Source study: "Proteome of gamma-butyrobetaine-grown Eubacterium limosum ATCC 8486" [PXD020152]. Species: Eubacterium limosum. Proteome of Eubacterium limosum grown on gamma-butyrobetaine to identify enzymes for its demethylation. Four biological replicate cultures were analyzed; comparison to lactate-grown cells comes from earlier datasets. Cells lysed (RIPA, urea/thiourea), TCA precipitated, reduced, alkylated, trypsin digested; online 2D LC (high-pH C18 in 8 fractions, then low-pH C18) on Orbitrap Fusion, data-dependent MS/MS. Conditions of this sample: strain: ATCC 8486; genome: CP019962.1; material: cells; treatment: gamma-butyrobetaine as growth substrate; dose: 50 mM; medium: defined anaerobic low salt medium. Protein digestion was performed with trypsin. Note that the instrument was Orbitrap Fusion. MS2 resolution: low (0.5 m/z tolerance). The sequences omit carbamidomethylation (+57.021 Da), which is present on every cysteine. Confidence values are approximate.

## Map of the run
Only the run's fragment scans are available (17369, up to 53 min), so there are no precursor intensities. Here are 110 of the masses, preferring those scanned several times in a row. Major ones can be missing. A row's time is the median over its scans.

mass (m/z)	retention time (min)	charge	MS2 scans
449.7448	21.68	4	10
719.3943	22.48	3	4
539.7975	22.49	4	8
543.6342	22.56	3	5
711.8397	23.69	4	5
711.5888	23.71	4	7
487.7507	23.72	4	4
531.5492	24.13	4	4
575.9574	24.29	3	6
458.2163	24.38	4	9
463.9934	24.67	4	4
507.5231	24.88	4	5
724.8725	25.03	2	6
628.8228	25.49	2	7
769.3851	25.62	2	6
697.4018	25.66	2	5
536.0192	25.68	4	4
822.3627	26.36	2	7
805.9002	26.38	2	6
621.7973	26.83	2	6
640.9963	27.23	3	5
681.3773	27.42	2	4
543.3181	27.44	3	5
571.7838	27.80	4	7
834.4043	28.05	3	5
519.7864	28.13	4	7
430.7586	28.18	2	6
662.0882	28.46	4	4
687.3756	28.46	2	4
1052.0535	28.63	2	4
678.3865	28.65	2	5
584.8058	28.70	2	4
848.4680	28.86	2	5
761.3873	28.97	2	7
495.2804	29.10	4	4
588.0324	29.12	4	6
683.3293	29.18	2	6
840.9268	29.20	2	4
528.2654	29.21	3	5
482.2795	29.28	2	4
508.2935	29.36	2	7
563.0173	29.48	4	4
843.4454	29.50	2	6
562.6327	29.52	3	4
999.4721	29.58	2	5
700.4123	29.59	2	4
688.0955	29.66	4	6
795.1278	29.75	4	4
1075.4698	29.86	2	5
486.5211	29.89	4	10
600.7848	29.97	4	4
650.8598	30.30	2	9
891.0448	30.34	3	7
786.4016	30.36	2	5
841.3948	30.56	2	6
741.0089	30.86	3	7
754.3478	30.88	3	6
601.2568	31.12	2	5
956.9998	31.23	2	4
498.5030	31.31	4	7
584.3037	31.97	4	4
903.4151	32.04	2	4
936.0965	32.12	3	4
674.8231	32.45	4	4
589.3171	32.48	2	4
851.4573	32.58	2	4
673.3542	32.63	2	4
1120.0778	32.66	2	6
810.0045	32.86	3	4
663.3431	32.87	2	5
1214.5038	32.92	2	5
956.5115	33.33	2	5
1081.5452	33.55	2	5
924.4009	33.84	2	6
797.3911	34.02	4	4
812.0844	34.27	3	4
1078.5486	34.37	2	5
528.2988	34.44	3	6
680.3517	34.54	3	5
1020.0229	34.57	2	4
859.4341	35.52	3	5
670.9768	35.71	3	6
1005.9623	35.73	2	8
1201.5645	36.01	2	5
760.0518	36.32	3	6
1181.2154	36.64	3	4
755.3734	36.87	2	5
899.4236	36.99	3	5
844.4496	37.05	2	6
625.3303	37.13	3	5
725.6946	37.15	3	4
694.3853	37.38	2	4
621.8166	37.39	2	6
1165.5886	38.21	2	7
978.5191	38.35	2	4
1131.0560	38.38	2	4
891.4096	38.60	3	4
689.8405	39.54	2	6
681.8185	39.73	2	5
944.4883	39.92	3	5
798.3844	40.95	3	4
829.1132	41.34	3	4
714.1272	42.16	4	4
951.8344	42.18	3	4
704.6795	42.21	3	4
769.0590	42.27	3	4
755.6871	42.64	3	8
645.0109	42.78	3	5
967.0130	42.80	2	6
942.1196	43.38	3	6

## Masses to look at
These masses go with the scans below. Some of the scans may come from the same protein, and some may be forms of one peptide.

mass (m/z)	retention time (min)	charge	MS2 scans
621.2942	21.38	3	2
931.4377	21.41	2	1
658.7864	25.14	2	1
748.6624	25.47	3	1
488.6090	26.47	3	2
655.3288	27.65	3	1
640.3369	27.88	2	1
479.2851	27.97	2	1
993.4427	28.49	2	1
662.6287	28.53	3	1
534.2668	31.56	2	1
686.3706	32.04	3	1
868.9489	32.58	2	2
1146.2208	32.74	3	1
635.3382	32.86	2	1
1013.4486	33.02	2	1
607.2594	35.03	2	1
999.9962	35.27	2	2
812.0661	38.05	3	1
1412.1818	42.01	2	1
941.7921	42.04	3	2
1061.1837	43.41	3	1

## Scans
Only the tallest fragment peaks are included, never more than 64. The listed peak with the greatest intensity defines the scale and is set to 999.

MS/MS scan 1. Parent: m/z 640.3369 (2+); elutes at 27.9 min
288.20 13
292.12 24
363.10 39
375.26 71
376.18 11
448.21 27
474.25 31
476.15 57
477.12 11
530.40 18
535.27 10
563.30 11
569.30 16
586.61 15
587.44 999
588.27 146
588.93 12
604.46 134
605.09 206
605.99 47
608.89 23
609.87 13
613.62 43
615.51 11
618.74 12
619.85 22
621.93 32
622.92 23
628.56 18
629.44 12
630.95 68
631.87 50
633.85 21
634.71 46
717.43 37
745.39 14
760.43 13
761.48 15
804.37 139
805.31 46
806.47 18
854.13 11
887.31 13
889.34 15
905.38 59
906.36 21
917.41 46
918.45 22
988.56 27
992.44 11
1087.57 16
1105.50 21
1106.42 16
Annotated peaks:
288.20,y2 +IR
375.26,y3 +S
474.25,y4 +V
717.43,y6 +NE
804.37,y7 +S
917.41,y8 +I
988.56,y9 +A
292.12,b3 +GYA
363.10,b4 +A
476.15,b5 +I
905.38,b9
992.44,b10 +S
1105.50,b11 +I
448.21,a5
376.18,y3 isotope
477.12,b5 isotope
805.31,y7 isotope
906.36,b9 isotope
918.45,y8 isotope
1106.42,b11 isotope
Peptide matches:
#1 GYAAISNEVSIR, high

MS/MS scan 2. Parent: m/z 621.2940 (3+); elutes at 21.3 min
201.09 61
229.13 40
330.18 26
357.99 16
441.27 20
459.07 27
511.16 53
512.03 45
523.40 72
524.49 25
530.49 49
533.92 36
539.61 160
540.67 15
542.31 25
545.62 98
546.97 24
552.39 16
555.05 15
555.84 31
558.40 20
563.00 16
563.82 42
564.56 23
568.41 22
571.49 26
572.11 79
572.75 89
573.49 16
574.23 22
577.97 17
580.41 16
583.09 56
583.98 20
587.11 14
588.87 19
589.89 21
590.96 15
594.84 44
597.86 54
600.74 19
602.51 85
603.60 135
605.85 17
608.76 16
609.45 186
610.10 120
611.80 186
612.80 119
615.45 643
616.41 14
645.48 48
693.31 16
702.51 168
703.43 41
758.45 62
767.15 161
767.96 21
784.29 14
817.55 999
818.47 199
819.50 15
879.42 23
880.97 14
Annotated peaks:
530.49,y10^2
594.84,y11^2 +E
645.48,y12^2 +T
702.51,y13^2 +N
767.15,y14^2 +E
817.55,y15^2 +T
545.62,y15^3
229.13,b2 +DL
330.18,b3 +T
459.07,b4 +E
610.10,b11^2
568.41,y5-H2O
201.09,a2
615.45,p-H2O^3
Peptide matches:
#1 DLTENTESEEAGKPVDK, high

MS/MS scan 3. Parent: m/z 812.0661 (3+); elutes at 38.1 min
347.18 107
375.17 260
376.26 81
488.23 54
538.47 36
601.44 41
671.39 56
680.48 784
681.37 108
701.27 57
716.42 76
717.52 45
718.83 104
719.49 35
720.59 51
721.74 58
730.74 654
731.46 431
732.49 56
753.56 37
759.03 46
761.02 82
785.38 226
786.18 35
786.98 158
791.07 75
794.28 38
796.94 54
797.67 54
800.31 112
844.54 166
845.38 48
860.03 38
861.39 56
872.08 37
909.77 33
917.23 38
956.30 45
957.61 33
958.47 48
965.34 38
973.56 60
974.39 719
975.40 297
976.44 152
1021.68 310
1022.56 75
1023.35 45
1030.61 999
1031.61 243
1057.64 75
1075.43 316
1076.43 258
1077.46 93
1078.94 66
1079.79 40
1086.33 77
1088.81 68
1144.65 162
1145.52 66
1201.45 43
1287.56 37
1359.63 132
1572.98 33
Annotated peaks:
488.23,y4
601.44,y5 +I
716.42,y6 +D
844.54,y7 +Q
1359.63,y12
680.48,y12^2
974.39,b10
1075.43,b11 +T
1287.56,b13 +PD
860.03,b17^2
958.47,y8-NH3
956.30,b10-H2O
786.98,b16-H2O^2
1078.94,b21-H2O^2
347.18,a4
375.17,y3 or b4
730.74,y13^2 or b15^2
1021.68,b20-H2O^2 or y19-H2O^2
1030.61,y19^2 or b20^2
1144.65,b22^2 or y21-H2O^2
717.52,y6 isotope
845.38,y7 isotope
Peptide matches:
#1 AGFVPSDSNVTPDATMQDILDLK, high

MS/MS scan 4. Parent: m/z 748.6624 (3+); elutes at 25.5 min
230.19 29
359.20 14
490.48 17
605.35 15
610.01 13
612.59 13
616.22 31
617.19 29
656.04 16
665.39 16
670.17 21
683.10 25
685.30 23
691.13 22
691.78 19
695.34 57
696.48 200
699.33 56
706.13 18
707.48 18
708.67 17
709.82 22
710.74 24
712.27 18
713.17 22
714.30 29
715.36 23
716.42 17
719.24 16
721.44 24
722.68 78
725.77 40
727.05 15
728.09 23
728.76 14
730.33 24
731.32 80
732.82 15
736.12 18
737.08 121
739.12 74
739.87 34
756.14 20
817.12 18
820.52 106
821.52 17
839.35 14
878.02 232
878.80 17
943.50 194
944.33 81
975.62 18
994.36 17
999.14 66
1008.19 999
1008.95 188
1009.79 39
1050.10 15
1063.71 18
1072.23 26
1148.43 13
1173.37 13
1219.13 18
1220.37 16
Annotated peaks:
756.14,y13^2
820.52,y14^2 +E
878.02,y15^2 +D
943.50,y16^2 +M
1008.19,y17^2 +E
1072.23,y18^2 +Q
230.19,b2 +TQ
710.74,b13-H2O^2
Peptide matches:
#1 TQEMDEEASNDSTINEFKR, high

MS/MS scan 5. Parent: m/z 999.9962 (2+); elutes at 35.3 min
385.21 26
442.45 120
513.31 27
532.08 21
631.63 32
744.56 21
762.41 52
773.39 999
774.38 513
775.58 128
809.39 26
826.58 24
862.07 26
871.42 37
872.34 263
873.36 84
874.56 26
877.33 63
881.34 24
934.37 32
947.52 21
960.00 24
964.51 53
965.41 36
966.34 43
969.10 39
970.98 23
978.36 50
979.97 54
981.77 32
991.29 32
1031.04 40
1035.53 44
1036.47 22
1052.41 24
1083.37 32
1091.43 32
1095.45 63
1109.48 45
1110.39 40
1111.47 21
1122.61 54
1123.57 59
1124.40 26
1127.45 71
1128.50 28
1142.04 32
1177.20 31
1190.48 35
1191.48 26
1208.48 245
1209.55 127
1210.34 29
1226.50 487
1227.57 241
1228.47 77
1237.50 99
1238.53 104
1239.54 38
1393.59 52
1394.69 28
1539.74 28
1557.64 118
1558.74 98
Annotated peaks:
385.21,y3 +PLR
442.45,y4 +G
513.31,y5 +A
773.39,y7 +PY
872.34,y8 +V
1035.53,y9 +Y
1122.61,y10 +S
1237.50,y11 +D
1393.59,y13 +GV
826.58,y15^2 +EE
762.41,b7
877.33,b8 +D
964.51,b9 +S
1127.45,b10 +Y
1226.50,b11 +V
1557.64,b14 +PYA
1109.48,b10-H2O
1208.48,b11-H2O
1539.74,b14-H2O
774.38,y7 isotope
873.36,y8 isotope
965.41,b9 isotope
1036.47,y9 isotope
1110.39,b10-H2O isotope
1128.50,b10 isotope
1209.55,b11-H2O isotope
1227.57,b11 isotope
1394.69,y13 isotope
1558.74,b14 isotope
Peptide matches:
#1 LSFEEGVDSYVPYAGPLR, high

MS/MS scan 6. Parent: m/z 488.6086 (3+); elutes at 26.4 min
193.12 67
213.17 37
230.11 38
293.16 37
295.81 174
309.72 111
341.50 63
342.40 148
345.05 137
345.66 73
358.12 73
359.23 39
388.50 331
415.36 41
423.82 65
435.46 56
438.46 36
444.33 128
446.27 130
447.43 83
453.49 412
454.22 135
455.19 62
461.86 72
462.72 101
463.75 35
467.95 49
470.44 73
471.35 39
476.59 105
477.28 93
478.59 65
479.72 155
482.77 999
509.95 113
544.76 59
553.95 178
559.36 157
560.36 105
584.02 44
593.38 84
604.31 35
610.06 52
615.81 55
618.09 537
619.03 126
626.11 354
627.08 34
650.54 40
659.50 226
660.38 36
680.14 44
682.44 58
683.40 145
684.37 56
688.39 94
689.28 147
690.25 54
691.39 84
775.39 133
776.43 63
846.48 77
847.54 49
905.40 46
Annotated peaks:
446.27,y4
559.36,y5 +I
688.39,y6 +E
775.39,y7 +S
846.48,y8 +A
423.82,y8^2
553.95,y10^2 +PY
618.09,y11^2 +Q
230.11,b2 +KT
358.12,b3 +Q
309.72,b5^2 +PY
689.28,b6 +A
905.40,b8 +SE
453.49,b8^2
509.95,b9^2 +I
213.17,b2-NH3
444.33,b8-H2O^2
345.05,b6^2 or y6^2
388.50,y7^2 or b7^2
659.50,b12^2 or y12-H2O^2
482.77,p-H2O^3
690.25,b6 isotope
847.54,y8 isotope
Peptide matches:
#1 KTQPYASEISLVK, high

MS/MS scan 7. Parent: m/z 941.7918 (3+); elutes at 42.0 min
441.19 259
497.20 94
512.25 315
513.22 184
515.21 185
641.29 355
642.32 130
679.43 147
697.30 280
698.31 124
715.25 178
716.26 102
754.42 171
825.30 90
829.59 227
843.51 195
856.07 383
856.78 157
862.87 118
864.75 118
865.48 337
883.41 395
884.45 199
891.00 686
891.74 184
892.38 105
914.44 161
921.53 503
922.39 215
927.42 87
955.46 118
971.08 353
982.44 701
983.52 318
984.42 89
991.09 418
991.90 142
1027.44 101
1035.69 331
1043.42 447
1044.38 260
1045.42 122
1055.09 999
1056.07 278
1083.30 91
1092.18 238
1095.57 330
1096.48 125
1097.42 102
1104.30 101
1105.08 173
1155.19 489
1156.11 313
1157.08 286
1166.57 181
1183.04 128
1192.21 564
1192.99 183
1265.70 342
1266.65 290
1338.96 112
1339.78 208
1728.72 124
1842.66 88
Annotated peaks:
441.19,y3 +FFK
512.25,y4 +A
641.29,y5 +E
754.42,y6 +L
883.41,y7 +E
982.44,y8 +V
1095.57,y9 +I
1166.57,y10 +A
862.87,y15^2
891.00,y16^2 +G
955.46,y17^2 +E
991.09,y18^2 +A
1055.09,y19^2 +Q
1104.30,y20^2 +V
1155.19,y21^2 +T
515.21,b5
715.25,b7 +TV
843.51,b8 +Q
914.44,b9 +A
1043.42,b10 +E
829.59,b16^2
1728.72,b17 +A
864.75,b17^2
921.53,b18^2 +I
971.08,b19^2 +V
1035.69,b20^2 +E
1092.18,b21^2 +L
1192.21,b23^2 +EA
1265.70,b24^2 +F
1338.96,b25^2 +F
497.20,b5-H2O
697.30,b7-H2O
825.30,b8-H2O
856.07,b17-H2O^2
1183.04,b23-H2O^2
642.32,y5 isotope
716.26,b7 isotope
884.45,y7 isotope
983.52,y8 isotope
1044.38,b10 isotope
1096.48,y9 isotope
Peptide matches:
#1 NGETITVQAEGPDEDTAIVELEAFFK, high

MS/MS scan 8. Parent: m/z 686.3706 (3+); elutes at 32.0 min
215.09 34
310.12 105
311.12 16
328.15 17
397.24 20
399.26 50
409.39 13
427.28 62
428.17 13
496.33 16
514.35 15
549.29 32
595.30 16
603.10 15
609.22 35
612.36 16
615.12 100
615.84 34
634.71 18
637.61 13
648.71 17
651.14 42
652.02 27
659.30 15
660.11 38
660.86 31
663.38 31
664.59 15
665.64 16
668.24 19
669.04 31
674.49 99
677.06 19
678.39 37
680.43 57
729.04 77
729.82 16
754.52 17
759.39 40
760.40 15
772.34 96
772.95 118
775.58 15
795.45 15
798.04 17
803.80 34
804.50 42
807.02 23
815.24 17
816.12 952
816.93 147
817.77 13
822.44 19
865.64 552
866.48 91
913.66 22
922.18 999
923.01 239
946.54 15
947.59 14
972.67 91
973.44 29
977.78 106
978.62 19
Annotated peaks:
678.39,y13^2
729.04,y14^2 +T
772.34,y15^2 +S
816.12,y16^2 +S
865.64,y17^2 +V
922.18,y18^2 +L
615.12,y18^3
972.67,y19^2 +T
215.09,b2 +LT
427.28,b4 +LV
807.02,y16-H2O^2
310.12,b3-H2O
399.26,a4
674.49,a7
680.43,p-H2O^3
428.17,b4 isotope
Peptide matches:
#1 LTLVSSTSIVEGGAHDVMLK, fairly high

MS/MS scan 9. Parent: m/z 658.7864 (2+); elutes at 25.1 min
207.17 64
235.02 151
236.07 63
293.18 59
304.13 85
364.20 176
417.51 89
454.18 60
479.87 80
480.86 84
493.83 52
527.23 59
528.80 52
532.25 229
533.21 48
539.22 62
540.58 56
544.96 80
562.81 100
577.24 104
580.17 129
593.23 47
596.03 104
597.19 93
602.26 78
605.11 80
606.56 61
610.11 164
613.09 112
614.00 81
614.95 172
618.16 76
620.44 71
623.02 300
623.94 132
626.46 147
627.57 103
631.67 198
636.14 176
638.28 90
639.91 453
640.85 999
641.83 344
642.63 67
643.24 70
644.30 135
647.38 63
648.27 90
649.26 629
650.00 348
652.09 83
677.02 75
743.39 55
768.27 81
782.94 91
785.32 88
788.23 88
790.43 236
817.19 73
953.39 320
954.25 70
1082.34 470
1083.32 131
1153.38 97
Annotated peaks: none
Peptide matches: unidentified

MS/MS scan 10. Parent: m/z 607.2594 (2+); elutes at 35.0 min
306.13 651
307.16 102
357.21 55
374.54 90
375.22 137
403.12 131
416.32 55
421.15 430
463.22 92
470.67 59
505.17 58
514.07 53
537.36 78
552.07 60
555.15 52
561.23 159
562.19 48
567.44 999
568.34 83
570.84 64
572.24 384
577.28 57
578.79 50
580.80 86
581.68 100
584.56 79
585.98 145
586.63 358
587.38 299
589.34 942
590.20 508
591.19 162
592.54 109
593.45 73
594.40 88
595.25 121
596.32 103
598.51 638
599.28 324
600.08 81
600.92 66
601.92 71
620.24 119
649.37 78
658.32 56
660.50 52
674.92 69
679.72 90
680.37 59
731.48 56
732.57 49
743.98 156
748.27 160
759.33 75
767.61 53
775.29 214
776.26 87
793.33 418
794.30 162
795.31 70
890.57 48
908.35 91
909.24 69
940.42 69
Annotated peaks:
306.13,y2 +MR
793.33,y5 +WWD
940.42,y6 +F
470.67,y6^2
908.35,b7
403.12,b4-H2O or y3-H2O
421.15,y3 or b4
775.29,b6-H2O or y5-H2O
598.51,p-H2O^2
794.30,y5 isotope
Peptide matches:
#1 EGSFWWDMR, high

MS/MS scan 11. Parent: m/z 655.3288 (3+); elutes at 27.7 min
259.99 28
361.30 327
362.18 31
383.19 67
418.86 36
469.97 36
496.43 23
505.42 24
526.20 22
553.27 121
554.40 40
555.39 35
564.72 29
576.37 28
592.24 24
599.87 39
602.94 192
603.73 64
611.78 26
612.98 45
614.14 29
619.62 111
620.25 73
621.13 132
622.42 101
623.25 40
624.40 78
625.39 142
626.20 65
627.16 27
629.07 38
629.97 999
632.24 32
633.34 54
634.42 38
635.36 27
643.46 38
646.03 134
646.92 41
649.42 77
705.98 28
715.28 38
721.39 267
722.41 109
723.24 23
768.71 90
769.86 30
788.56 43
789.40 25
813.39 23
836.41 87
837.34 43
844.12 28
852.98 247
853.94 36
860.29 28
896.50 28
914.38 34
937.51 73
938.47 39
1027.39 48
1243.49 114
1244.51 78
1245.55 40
Annotated peaks:
383.19,y3 +HAR
553.27,y5 +GI
624.40,y6 +A
721.39,y7 +P
836.41,y8 +D
418.86,y8^2
937.51,y9 +T
576.37,y11^2 +TI
788.56,y14^2 +FNY
852.98,y15^2 +E
813.39,b6
914.38,b7 +T
1027.39,b8 +I
564.72,b9^2 +T
1243.49,b10 +D
622.42,b10^2
632.24,b5-H2O
633.34,b5-NH3
361.30,y7^2 or a3
554.40,y5 isotope
722.41,y7 isotope
837.34,y8 isotope
938.47,y9 isotope
1244.51,b10 isotope
Peptide matches:
#1 MKEFNYTITDPAGIHAR, high

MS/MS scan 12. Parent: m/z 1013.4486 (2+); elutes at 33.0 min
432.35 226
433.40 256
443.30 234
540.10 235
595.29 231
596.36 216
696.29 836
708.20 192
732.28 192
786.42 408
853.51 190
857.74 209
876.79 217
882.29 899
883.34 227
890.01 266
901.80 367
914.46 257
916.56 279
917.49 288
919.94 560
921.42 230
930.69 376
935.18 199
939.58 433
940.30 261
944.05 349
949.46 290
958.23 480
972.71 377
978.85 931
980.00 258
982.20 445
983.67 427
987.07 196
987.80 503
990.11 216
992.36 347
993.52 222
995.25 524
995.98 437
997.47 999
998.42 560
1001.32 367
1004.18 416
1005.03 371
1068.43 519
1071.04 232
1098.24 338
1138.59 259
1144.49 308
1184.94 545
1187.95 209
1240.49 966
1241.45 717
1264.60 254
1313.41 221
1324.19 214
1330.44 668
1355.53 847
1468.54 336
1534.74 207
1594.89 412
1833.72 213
Annotated peaks:
432.35,y3 +EQR
595.29,y4 +Y
696.29,y5 +T
882.29,y7 +GE
997.47,y8 +D
1068.43,y9 +A
1240.49,y11 +GD
1355.53,y12 +N[Deamidated]
1468.54,y13 +I
786.42,b7
958.23,b9 +GD
1144.49,b11 +AD
1330.44,b13 +GE
1594.89,b15 +TY
540.10,b5-H2O
940.30,b9-H2O
1313.41,b13-NH3
1833.72,b17-H2O
1004.18,p-H2O^2
883.34,y7 isotope
998.42,y8 isotope
1241.45,y11 isotope
Peptide matches:
#1 SLLDEIN[Deamidated]GDADGETYEQR, high

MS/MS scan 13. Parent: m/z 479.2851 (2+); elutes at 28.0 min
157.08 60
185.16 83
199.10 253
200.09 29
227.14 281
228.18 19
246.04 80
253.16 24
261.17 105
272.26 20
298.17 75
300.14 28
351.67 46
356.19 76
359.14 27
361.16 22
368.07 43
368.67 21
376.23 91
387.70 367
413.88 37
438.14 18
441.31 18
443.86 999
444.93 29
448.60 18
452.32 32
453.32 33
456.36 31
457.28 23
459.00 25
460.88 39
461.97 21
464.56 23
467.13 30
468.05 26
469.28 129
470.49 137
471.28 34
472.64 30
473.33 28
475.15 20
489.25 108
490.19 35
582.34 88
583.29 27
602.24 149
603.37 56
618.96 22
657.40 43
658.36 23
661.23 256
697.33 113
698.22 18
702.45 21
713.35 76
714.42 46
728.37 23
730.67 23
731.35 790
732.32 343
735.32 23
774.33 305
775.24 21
Annotated peaks: none
Peptide matches: no reliable match

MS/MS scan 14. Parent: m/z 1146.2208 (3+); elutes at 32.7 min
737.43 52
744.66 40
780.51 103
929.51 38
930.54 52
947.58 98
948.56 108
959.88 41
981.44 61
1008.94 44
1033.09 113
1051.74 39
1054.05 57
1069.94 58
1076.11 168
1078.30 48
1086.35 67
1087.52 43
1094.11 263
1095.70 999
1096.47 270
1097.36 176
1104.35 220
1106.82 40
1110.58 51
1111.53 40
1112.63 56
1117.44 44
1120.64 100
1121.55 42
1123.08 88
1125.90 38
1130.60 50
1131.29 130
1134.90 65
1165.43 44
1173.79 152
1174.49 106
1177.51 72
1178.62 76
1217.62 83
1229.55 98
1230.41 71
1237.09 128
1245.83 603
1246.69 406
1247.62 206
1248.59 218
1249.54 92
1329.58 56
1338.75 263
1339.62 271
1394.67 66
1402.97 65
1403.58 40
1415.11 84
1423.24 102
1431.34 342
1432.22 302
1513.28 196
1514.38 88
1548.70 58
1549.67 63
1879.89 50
Annotated peaks:
1051.74,y9
780.51,y14^2
981.44,y18^2
1095.70,y20^2 +PM
1173.79,y22^2 +GV
1245.83,y24^2 +GS
1338.75,y25^2 +W
1402.97,y26^2 +Q
1431.34,y27^2 +G
1008.94,y28^3 +Y
947.58,b8
1329.58,y25-H2O^2
1130.60,b11-H2O
1229.55,b12-H2O
1423.24,b27-H2O^2
1230.41,b12-H2O isotope
Peptide matches:
#1 LVEAYGQWGSGVPMSDTVSGSYNNSYIIADKK, fairly high

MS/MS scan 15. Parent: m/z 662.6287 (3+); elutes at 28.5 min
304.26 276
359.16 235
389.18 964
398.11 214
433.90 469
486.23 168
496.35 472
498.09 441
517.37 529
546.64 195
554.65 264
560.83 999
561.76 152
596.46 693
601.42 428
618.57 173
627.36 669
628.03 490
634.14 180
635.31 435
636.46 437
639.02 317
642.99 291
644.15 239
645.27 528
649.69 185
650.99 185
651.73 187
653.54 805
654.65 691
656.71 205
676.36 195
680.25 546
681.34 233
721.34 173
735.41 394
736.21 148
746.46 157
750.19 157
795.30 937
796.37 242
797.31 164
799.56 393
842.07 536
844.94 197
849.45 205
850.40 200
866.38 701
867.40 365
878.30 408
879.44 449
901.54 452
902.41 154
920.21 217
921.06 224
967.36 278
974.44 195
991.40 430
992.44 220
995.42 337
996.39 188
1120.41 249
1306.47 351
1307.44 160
Annotated peaks:
389.18,y3 +NQK
517.37,y4 +Q
680.25,y5 +Y
795.30,y6 +D
398.11,y6^2
866.38,y7 +A
433.90,y7^2
995.42,y8 +E
498.09,y8^2
554.65,y9^2 +I
618.57,y10^2 +Q
676.36,y11^2 +D
879.44,y14^2 +NYE
635.31,b5
750.19,b6 +D
878.30,b7 +Q
991.40,b8 +I
496.35,b8^2
1120.41,b9 +E
560.83,b9^2
596.46,b10^2 +A
1306.47,b11 +D
735.41,b12^2 +Y
799.56,b13^2 +Q
920.21,b15^2 +NQ
656.71,p-H2O^3
681.34,y5 isotope
796.37,y6 isotope
867.40,y7 isotope
992.44,b8 isotope
996.39,y8 isotope
1307.44,b11 isotope
Peptide matches:
#1 IDNYEDQIEADYQNQK, high

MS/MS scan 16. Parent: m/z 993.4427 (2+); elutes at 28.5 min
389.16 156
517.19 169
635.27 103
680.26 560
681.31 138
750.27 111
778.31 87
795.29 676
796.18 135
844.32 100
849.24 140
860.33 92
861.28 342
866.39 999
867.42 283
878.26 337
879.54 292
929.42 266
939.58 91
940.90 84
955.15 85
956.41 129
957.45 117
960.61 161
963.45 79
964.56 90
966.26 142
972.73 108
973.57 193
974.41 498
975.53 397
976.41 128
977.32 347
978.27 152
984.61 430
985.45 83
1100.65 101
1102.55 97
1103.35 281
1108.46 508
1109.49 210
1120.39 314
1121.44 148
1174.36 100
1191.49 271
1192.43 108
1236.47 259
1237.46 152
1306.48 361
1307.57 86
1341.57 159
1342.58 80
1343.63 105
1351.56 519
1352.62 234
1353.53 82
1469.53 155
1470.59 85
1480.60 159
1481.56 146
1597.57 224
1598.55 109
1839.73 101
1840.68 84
Same neutral mass as scan 15, in a different charge state and at about the same time. Shared peaks include that scan's b9, b11, y3, y4, y5, y6, y7 and y14^2.
Annotated peaks:
389.16,y3 +NQK
517.19,y4 +Q
680.26,y5 +Y
795.29,y6 +D
866.39,y7 +A
1108.46,y9 +IE
1236.47,y10 +Q
1351.56,y11 +D
1480.60,y12 +E
879.54,y14^2 +NY
635.27,b5
750.27,b6 +D
878.26,b7 +Q
1120.39,b9 +IE
1191.49,b10 +A
1306.48,b11 +D
1469.53,b12 +Y
1597.57,b13 +Q
1839.73,b15 +NQ
778.31,y6-NH3
849.24,y7-NH3
860.33,b7-H2O
861.28,b7-NH3
1103.35,b9-NH3
1174.36,b10-NH3
963.45,a8
984.61,p-H2O^2
681.31,y5 isotope
796.18,y6 isotope
867.42,y7 isotope
1109.49,y9 isotope
1121.44,b9 isotope
1192.43,b10 isotope
1237.46,y10 isotope
1307.57,b11 isotope
1352.62,y11 isotope
1470.59,b12 isotope
1481.56,y12 isotope
1598.55,b13 isotope
1840.68,b15 isotope
Peptide matches:
#1 IDNYEDQIEADYQNQK, high

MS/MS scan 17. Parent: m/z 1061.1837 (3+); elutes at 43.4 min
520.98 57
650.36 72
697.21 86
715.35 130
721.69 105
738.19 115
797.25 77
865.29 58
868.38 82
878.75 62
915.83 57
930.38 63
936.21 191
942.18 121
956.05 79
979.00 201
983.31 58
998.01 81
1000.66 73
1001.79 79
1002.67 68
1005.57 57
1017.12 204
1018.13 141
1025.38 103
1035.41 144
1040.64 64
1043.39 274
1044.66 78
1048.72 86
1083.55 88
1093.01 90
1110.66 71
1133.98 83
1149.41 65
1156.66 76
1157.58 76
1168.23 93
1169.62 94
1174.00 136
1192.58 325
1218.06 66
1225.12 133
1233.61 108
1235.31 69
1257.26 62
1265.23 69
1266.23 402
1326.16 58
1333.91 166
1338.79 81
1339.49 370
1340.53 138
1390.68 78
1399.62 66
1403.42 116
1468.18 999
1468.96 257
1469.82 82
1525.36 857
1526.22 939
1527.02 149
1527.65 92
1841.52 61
Annotated peaks:
650.36,y5
797.25,y6 +F
868.38,y7 +A
1110.66,y9 +LE
1338.79,y11 +VE
1040.64,y18^2
1133.98,y20^2 +EG
715.35,b7
1043.39,b10 +QAE
721.69,b14^2
1035.41,b20^2
1156.66,b22^2 +LE
1339.49,b25^2 +AFF
1403.42,b26^2 +K
1468.18,b27^2 +E
697.21,b7-H2O
1025.38,b10-H2O
Peptide matches:
#1 NGETITVQAEGPDEDTAIVELEAFFKENL as its M+2 isotope, medium
#2 NGETITVQ[Deamidated]AEGPDEDTAIVELEAFFKENL as its M+1 isotope, very low
A deamidated peptide is hard to tell from a heavier isotope of the unmodified one.

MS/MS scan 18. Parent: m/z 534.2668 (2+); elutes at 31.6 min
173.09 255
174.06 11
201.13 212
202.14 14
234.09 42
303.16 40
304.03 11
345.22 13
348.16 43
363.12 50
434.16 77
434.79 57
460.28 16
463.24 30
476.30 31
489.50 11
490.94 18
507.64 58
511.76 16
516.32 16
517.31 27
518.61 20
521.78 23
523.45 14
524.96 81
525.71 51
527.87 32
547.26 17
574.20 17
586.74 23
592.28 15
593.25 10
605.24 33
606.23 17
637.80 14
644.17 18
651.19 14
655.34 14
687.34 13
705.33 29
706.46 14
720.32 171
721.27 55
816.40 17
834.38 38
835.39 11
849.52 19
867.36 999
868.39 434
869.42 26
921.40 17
Annotated peaks:
234.09,y2 +SK
363.12,y3 +E
476.30,y4 +L
605.24,y5 +E
303.16,y5^2
720.32,y6 +D
867.36,y7 +F
434.16,y7^2
201.13,b2 +SL
348.16,b3 +F
463.24,b4 +D
705.33,b6 +EL
834.38,b7 +E
173.09,a2
524.96,p-H2O^2
606.23,y5 isotope
706.46,b6 isotope
721.27,y6 isotope
835.39,b7 isotope
868.39,y7 isotope
Peptide matches:
#1 SLFDELESK, high

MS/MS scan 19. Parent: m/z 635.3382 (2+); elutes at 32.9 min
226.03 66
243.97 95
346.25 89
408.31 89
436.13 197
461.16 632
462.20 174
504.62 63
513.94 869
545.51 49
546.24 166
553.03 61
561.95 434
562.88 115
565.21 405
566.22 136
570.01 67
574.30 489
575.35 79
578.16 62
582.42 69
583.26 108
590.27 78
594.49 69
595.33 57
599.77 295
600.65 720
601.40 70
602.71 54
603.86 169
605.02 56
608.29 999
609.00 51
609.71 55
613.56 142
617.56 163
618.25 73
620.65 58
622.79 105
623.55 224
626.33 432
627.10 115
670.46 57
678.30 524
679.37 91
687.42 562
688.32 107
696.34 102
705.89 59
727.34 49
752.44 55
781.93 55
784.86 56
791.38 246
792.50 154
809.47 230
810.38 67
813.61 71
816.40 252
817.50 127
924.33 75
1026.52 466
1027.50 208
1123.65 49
Annotated peaks:
346.25,y3 +AQK
461.16,y4 +D
574.30,y5 +L
687.42,y6 +L
816.40,y7 +E
1026.52,y9 +PL
513.94,y9^2
243.97,b2 +EN
583.26,b5 +PLE
696.34,b6 +L
809.47,b7 +L
924.33,b8 +D
561.95,y10-H2O^2
226.03,b2-H2O
436.13,b4-H2O
565.21,b5-H2O
678.30,b6-H2O
791.38,b7-H2O
626.33,p-H2O^2
462.20,y4 isotope
575.35,y5 isotope
679.37,b6-H2O isotope
688.32,y6 isotope
792.50,b7-H2O isotope
810.38,b7 isotope
817.50,y7 isotope
1027.50,y9 isotope
Peptide matches:
#1 ENPLELLDAQK, high

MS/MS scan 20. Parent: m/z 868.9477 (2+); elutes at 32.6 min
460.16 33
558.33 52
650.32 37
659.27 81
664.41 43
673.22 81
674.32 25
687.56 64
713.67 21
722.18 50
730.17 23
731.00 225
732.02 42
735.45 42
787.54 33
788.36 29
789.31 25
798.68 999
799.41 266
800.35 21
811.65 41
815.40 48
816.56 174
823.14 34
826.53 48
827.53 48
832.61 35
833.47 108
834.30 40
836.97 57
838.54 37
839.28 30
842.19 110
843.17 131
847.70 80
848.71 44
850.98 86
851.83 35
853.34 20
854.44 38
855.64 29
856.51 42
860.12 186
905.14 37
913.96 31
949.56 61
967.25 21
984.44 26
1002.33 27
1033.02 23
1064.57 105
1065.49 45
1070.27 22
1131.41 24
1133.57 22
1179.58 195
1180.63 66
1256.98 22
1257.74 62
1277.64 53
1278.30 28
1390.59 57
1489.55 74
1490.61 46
Annotated peaks: none
Peptide matches: no reliable match

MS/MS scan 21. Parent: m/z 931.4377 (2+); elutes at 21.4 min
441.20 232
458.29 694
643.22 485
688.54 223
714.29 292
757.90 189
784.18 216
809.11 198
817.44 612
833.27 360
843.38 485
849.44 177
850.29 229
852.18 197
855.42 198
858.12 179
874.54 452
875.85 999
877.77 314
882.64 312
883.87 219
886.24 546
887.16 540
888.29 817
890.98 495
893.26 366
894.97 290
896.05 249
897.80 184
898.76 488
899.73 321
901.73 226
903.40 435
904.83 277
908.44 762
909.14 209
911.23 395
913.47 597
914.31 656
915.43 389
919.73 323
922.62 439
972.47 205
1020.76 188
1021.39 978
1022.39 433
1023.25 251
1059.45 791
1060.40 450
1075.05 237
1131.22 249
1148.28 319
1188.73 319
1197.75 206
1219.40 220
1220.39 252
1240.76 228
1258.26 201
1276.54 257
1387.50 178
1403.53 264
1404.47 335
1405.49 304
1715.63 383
Annotated peaks:
458.29,y4
643.22,y6 +GK
714.29,y7 +A
843.38,y8 +E
972.47,y9 +E
1059.45,y10 +S
1188.73,y11 +E
1403.53,y13 +NT
817.44,y15^2 +TE
1148.28,b10
1219.40,b11 +A
1276.54,b12 +G
1404.47,b13 +K
1715.63,b16 +PVD
757.90,y14-H2O^2
1131.22,b10-NH3
1387.50,b13-NH3
441.20,b4-H2O or y4-NH3
922.62,p-H2O^2
1060.40,y10 isotope
1405.49,b13 isotope
Peptide matches:
#1 DLTENTESEEAGKPVDK, high

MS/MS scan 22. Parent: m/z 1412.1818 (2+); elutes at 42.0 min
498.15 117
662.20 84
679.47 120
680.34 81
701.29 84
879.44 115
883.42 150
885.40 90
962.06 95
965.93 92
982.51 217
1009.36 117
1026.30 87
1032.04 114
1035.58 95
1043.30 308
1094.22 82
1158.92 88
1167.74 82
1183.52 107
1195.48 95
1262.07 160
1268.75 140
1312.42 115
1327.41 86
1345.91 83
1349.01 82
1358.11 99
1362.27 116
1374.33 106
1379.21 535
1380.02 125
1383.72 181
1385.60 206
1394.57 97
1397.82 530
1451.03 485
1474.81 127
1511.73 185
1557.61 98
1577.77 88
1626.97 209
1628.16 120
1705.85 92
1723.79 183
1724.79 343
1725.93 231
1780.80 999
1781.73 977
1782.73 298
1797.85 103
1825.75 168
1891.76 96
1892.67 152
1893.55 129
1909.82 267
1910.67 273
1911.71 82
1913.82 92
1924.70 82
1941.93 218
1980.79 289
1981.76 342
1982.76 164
Same neutral mass as scan 7, in a different charge state and at about the same time. Recurring here: scan 7's b10, y7 and y8.
Annotated peaks:
883.42,y7
982.51,y8 +V
1511.73,y13
1723.79,y15 +PD
1780.80,y16 +G
1909.82,y17 +E
1980.79,y18 +A
1262.07,y23^2
1043.30,b10
1312.42,b13 +GPD
498.15,b5-NH3
1781.73,y16 isotope
1910.67,y17 isotope
1981.76,y18 isotope
Peptide matches:
#1 NGETITVQAEGPDEDTAIVELEAFFK, fairly high

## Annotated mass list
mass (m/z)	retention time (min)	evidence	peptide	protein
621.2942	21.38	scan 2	DLTENTESEEAGKPVDK	Dipeptidase (A0AAC9W4N5)
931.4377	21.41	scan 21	DLTENTESEEAGKPVDK	Dipeptidase (A0AAC9W4N5)
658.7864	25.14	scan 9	unknown	-
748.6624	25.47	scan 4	TQEMDEEASNDSTINEFKR	Uncharacterized protein (A0AAC9W3K5)
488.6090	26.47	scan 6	KTQPYASEISLVK	HPr family phosphocarrier protein (A0AAC9W3T3)
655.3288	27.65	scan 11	MKEFNYTITDPAGIHAR	HPr family phosphocarrier protein (A0AAC9W3T3)
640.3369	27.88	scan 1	GYAAISNEVSIR	Dipeptidase (A0AAC9W4N5)
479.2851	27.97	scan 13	unknown	-
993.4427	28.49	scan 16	IDNYEDQIEADYQNQK	Uncharacterized protein (A0AAC9W3K5)
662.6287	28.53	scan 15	IDNYEDQIEADYQNQK	Uncharacterized protein (A0AAC9W3K5)
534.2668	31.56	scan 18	SLFDELESK	Dipeptidase (A0AAC9W4N5)
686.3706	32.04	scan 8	LTLVSSTSIVEGGAHDVMLK	IMP dehydrogenase (A0ABT5URZ0)
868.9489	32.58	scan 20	unknown	-
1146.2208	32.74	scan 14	LVEAYGQWGSGVPMSDTVSGSYNNSYIIADKK	Dipeptidase (A0AAC9W4N5)
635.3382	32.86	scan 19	ENPLELLDAQK	IMP dehydrogenase (A0ABT5URZ0)
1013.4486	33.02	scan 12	SLLDEIN[Deamidated]GDADGETYEQR	Dipeptidase (A0AAC9W4N5)
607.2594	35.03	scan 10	EGSFWWDMR	Dipeptidase (A0AAC9W4N5)
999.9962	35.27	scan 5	LSFEEGVDSYVPYAGPLR	IMP dehydrogenase (A0ABT5URZ0)
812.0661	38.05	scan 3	AGFVPSDSNVTPDATMQDILDLK	IMP dehydrogenase (A0ABT5URZ0)
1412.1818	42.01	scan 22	NGETITVQAEGPDEDTAIVELEAFFK	HPr family phosphocarrier protein (A0AAC9W3T3)
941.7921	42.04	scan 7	NGETITVQAEGPDEDTAIVELEAFFK	HPr family phosphocarrier protein (A0AAC9W3T3)
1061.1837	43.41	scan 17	NGETITVQAEGPDEDTAIVELEAFFKENL as its M+2 isotope (uncertain)	HPr family phosphocarrier protein (A0AAC9W3T3)

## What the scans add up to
- Scans 1, 2, 10, 12, 14, 18 and 21: 6 peptides of Dipeptidase (B2M23_18215, A0AAC9W4N5). These scans cover residues 94-110, 138-169, 189-200, 380-406 and 412-420 of its 472 residues.
- Scans 3, 5, 8 and 19: 4 peptides of IMP dehydrogenase (PTZ04_15800, A0ABT5URZ0). These scans cover residues 101-123, 220-230, 427-444 and 475-494 of its 502 residues.
- Scans 4, 15 and 16: 2 peptides of Uncharacterized protein (B2M23_10745, A0AAC9W3K5). These scans cover residues 39-57 and 97-112 of its 147 residues.
- Scans 6, 7, 11, 17 and 22: 4 peptides of HPr family phosphocarrier protein (B2M23_13050, A0AAC9W3T3). These scans cover residues 1-17, 25-37 and 57-85 of its 85 residues.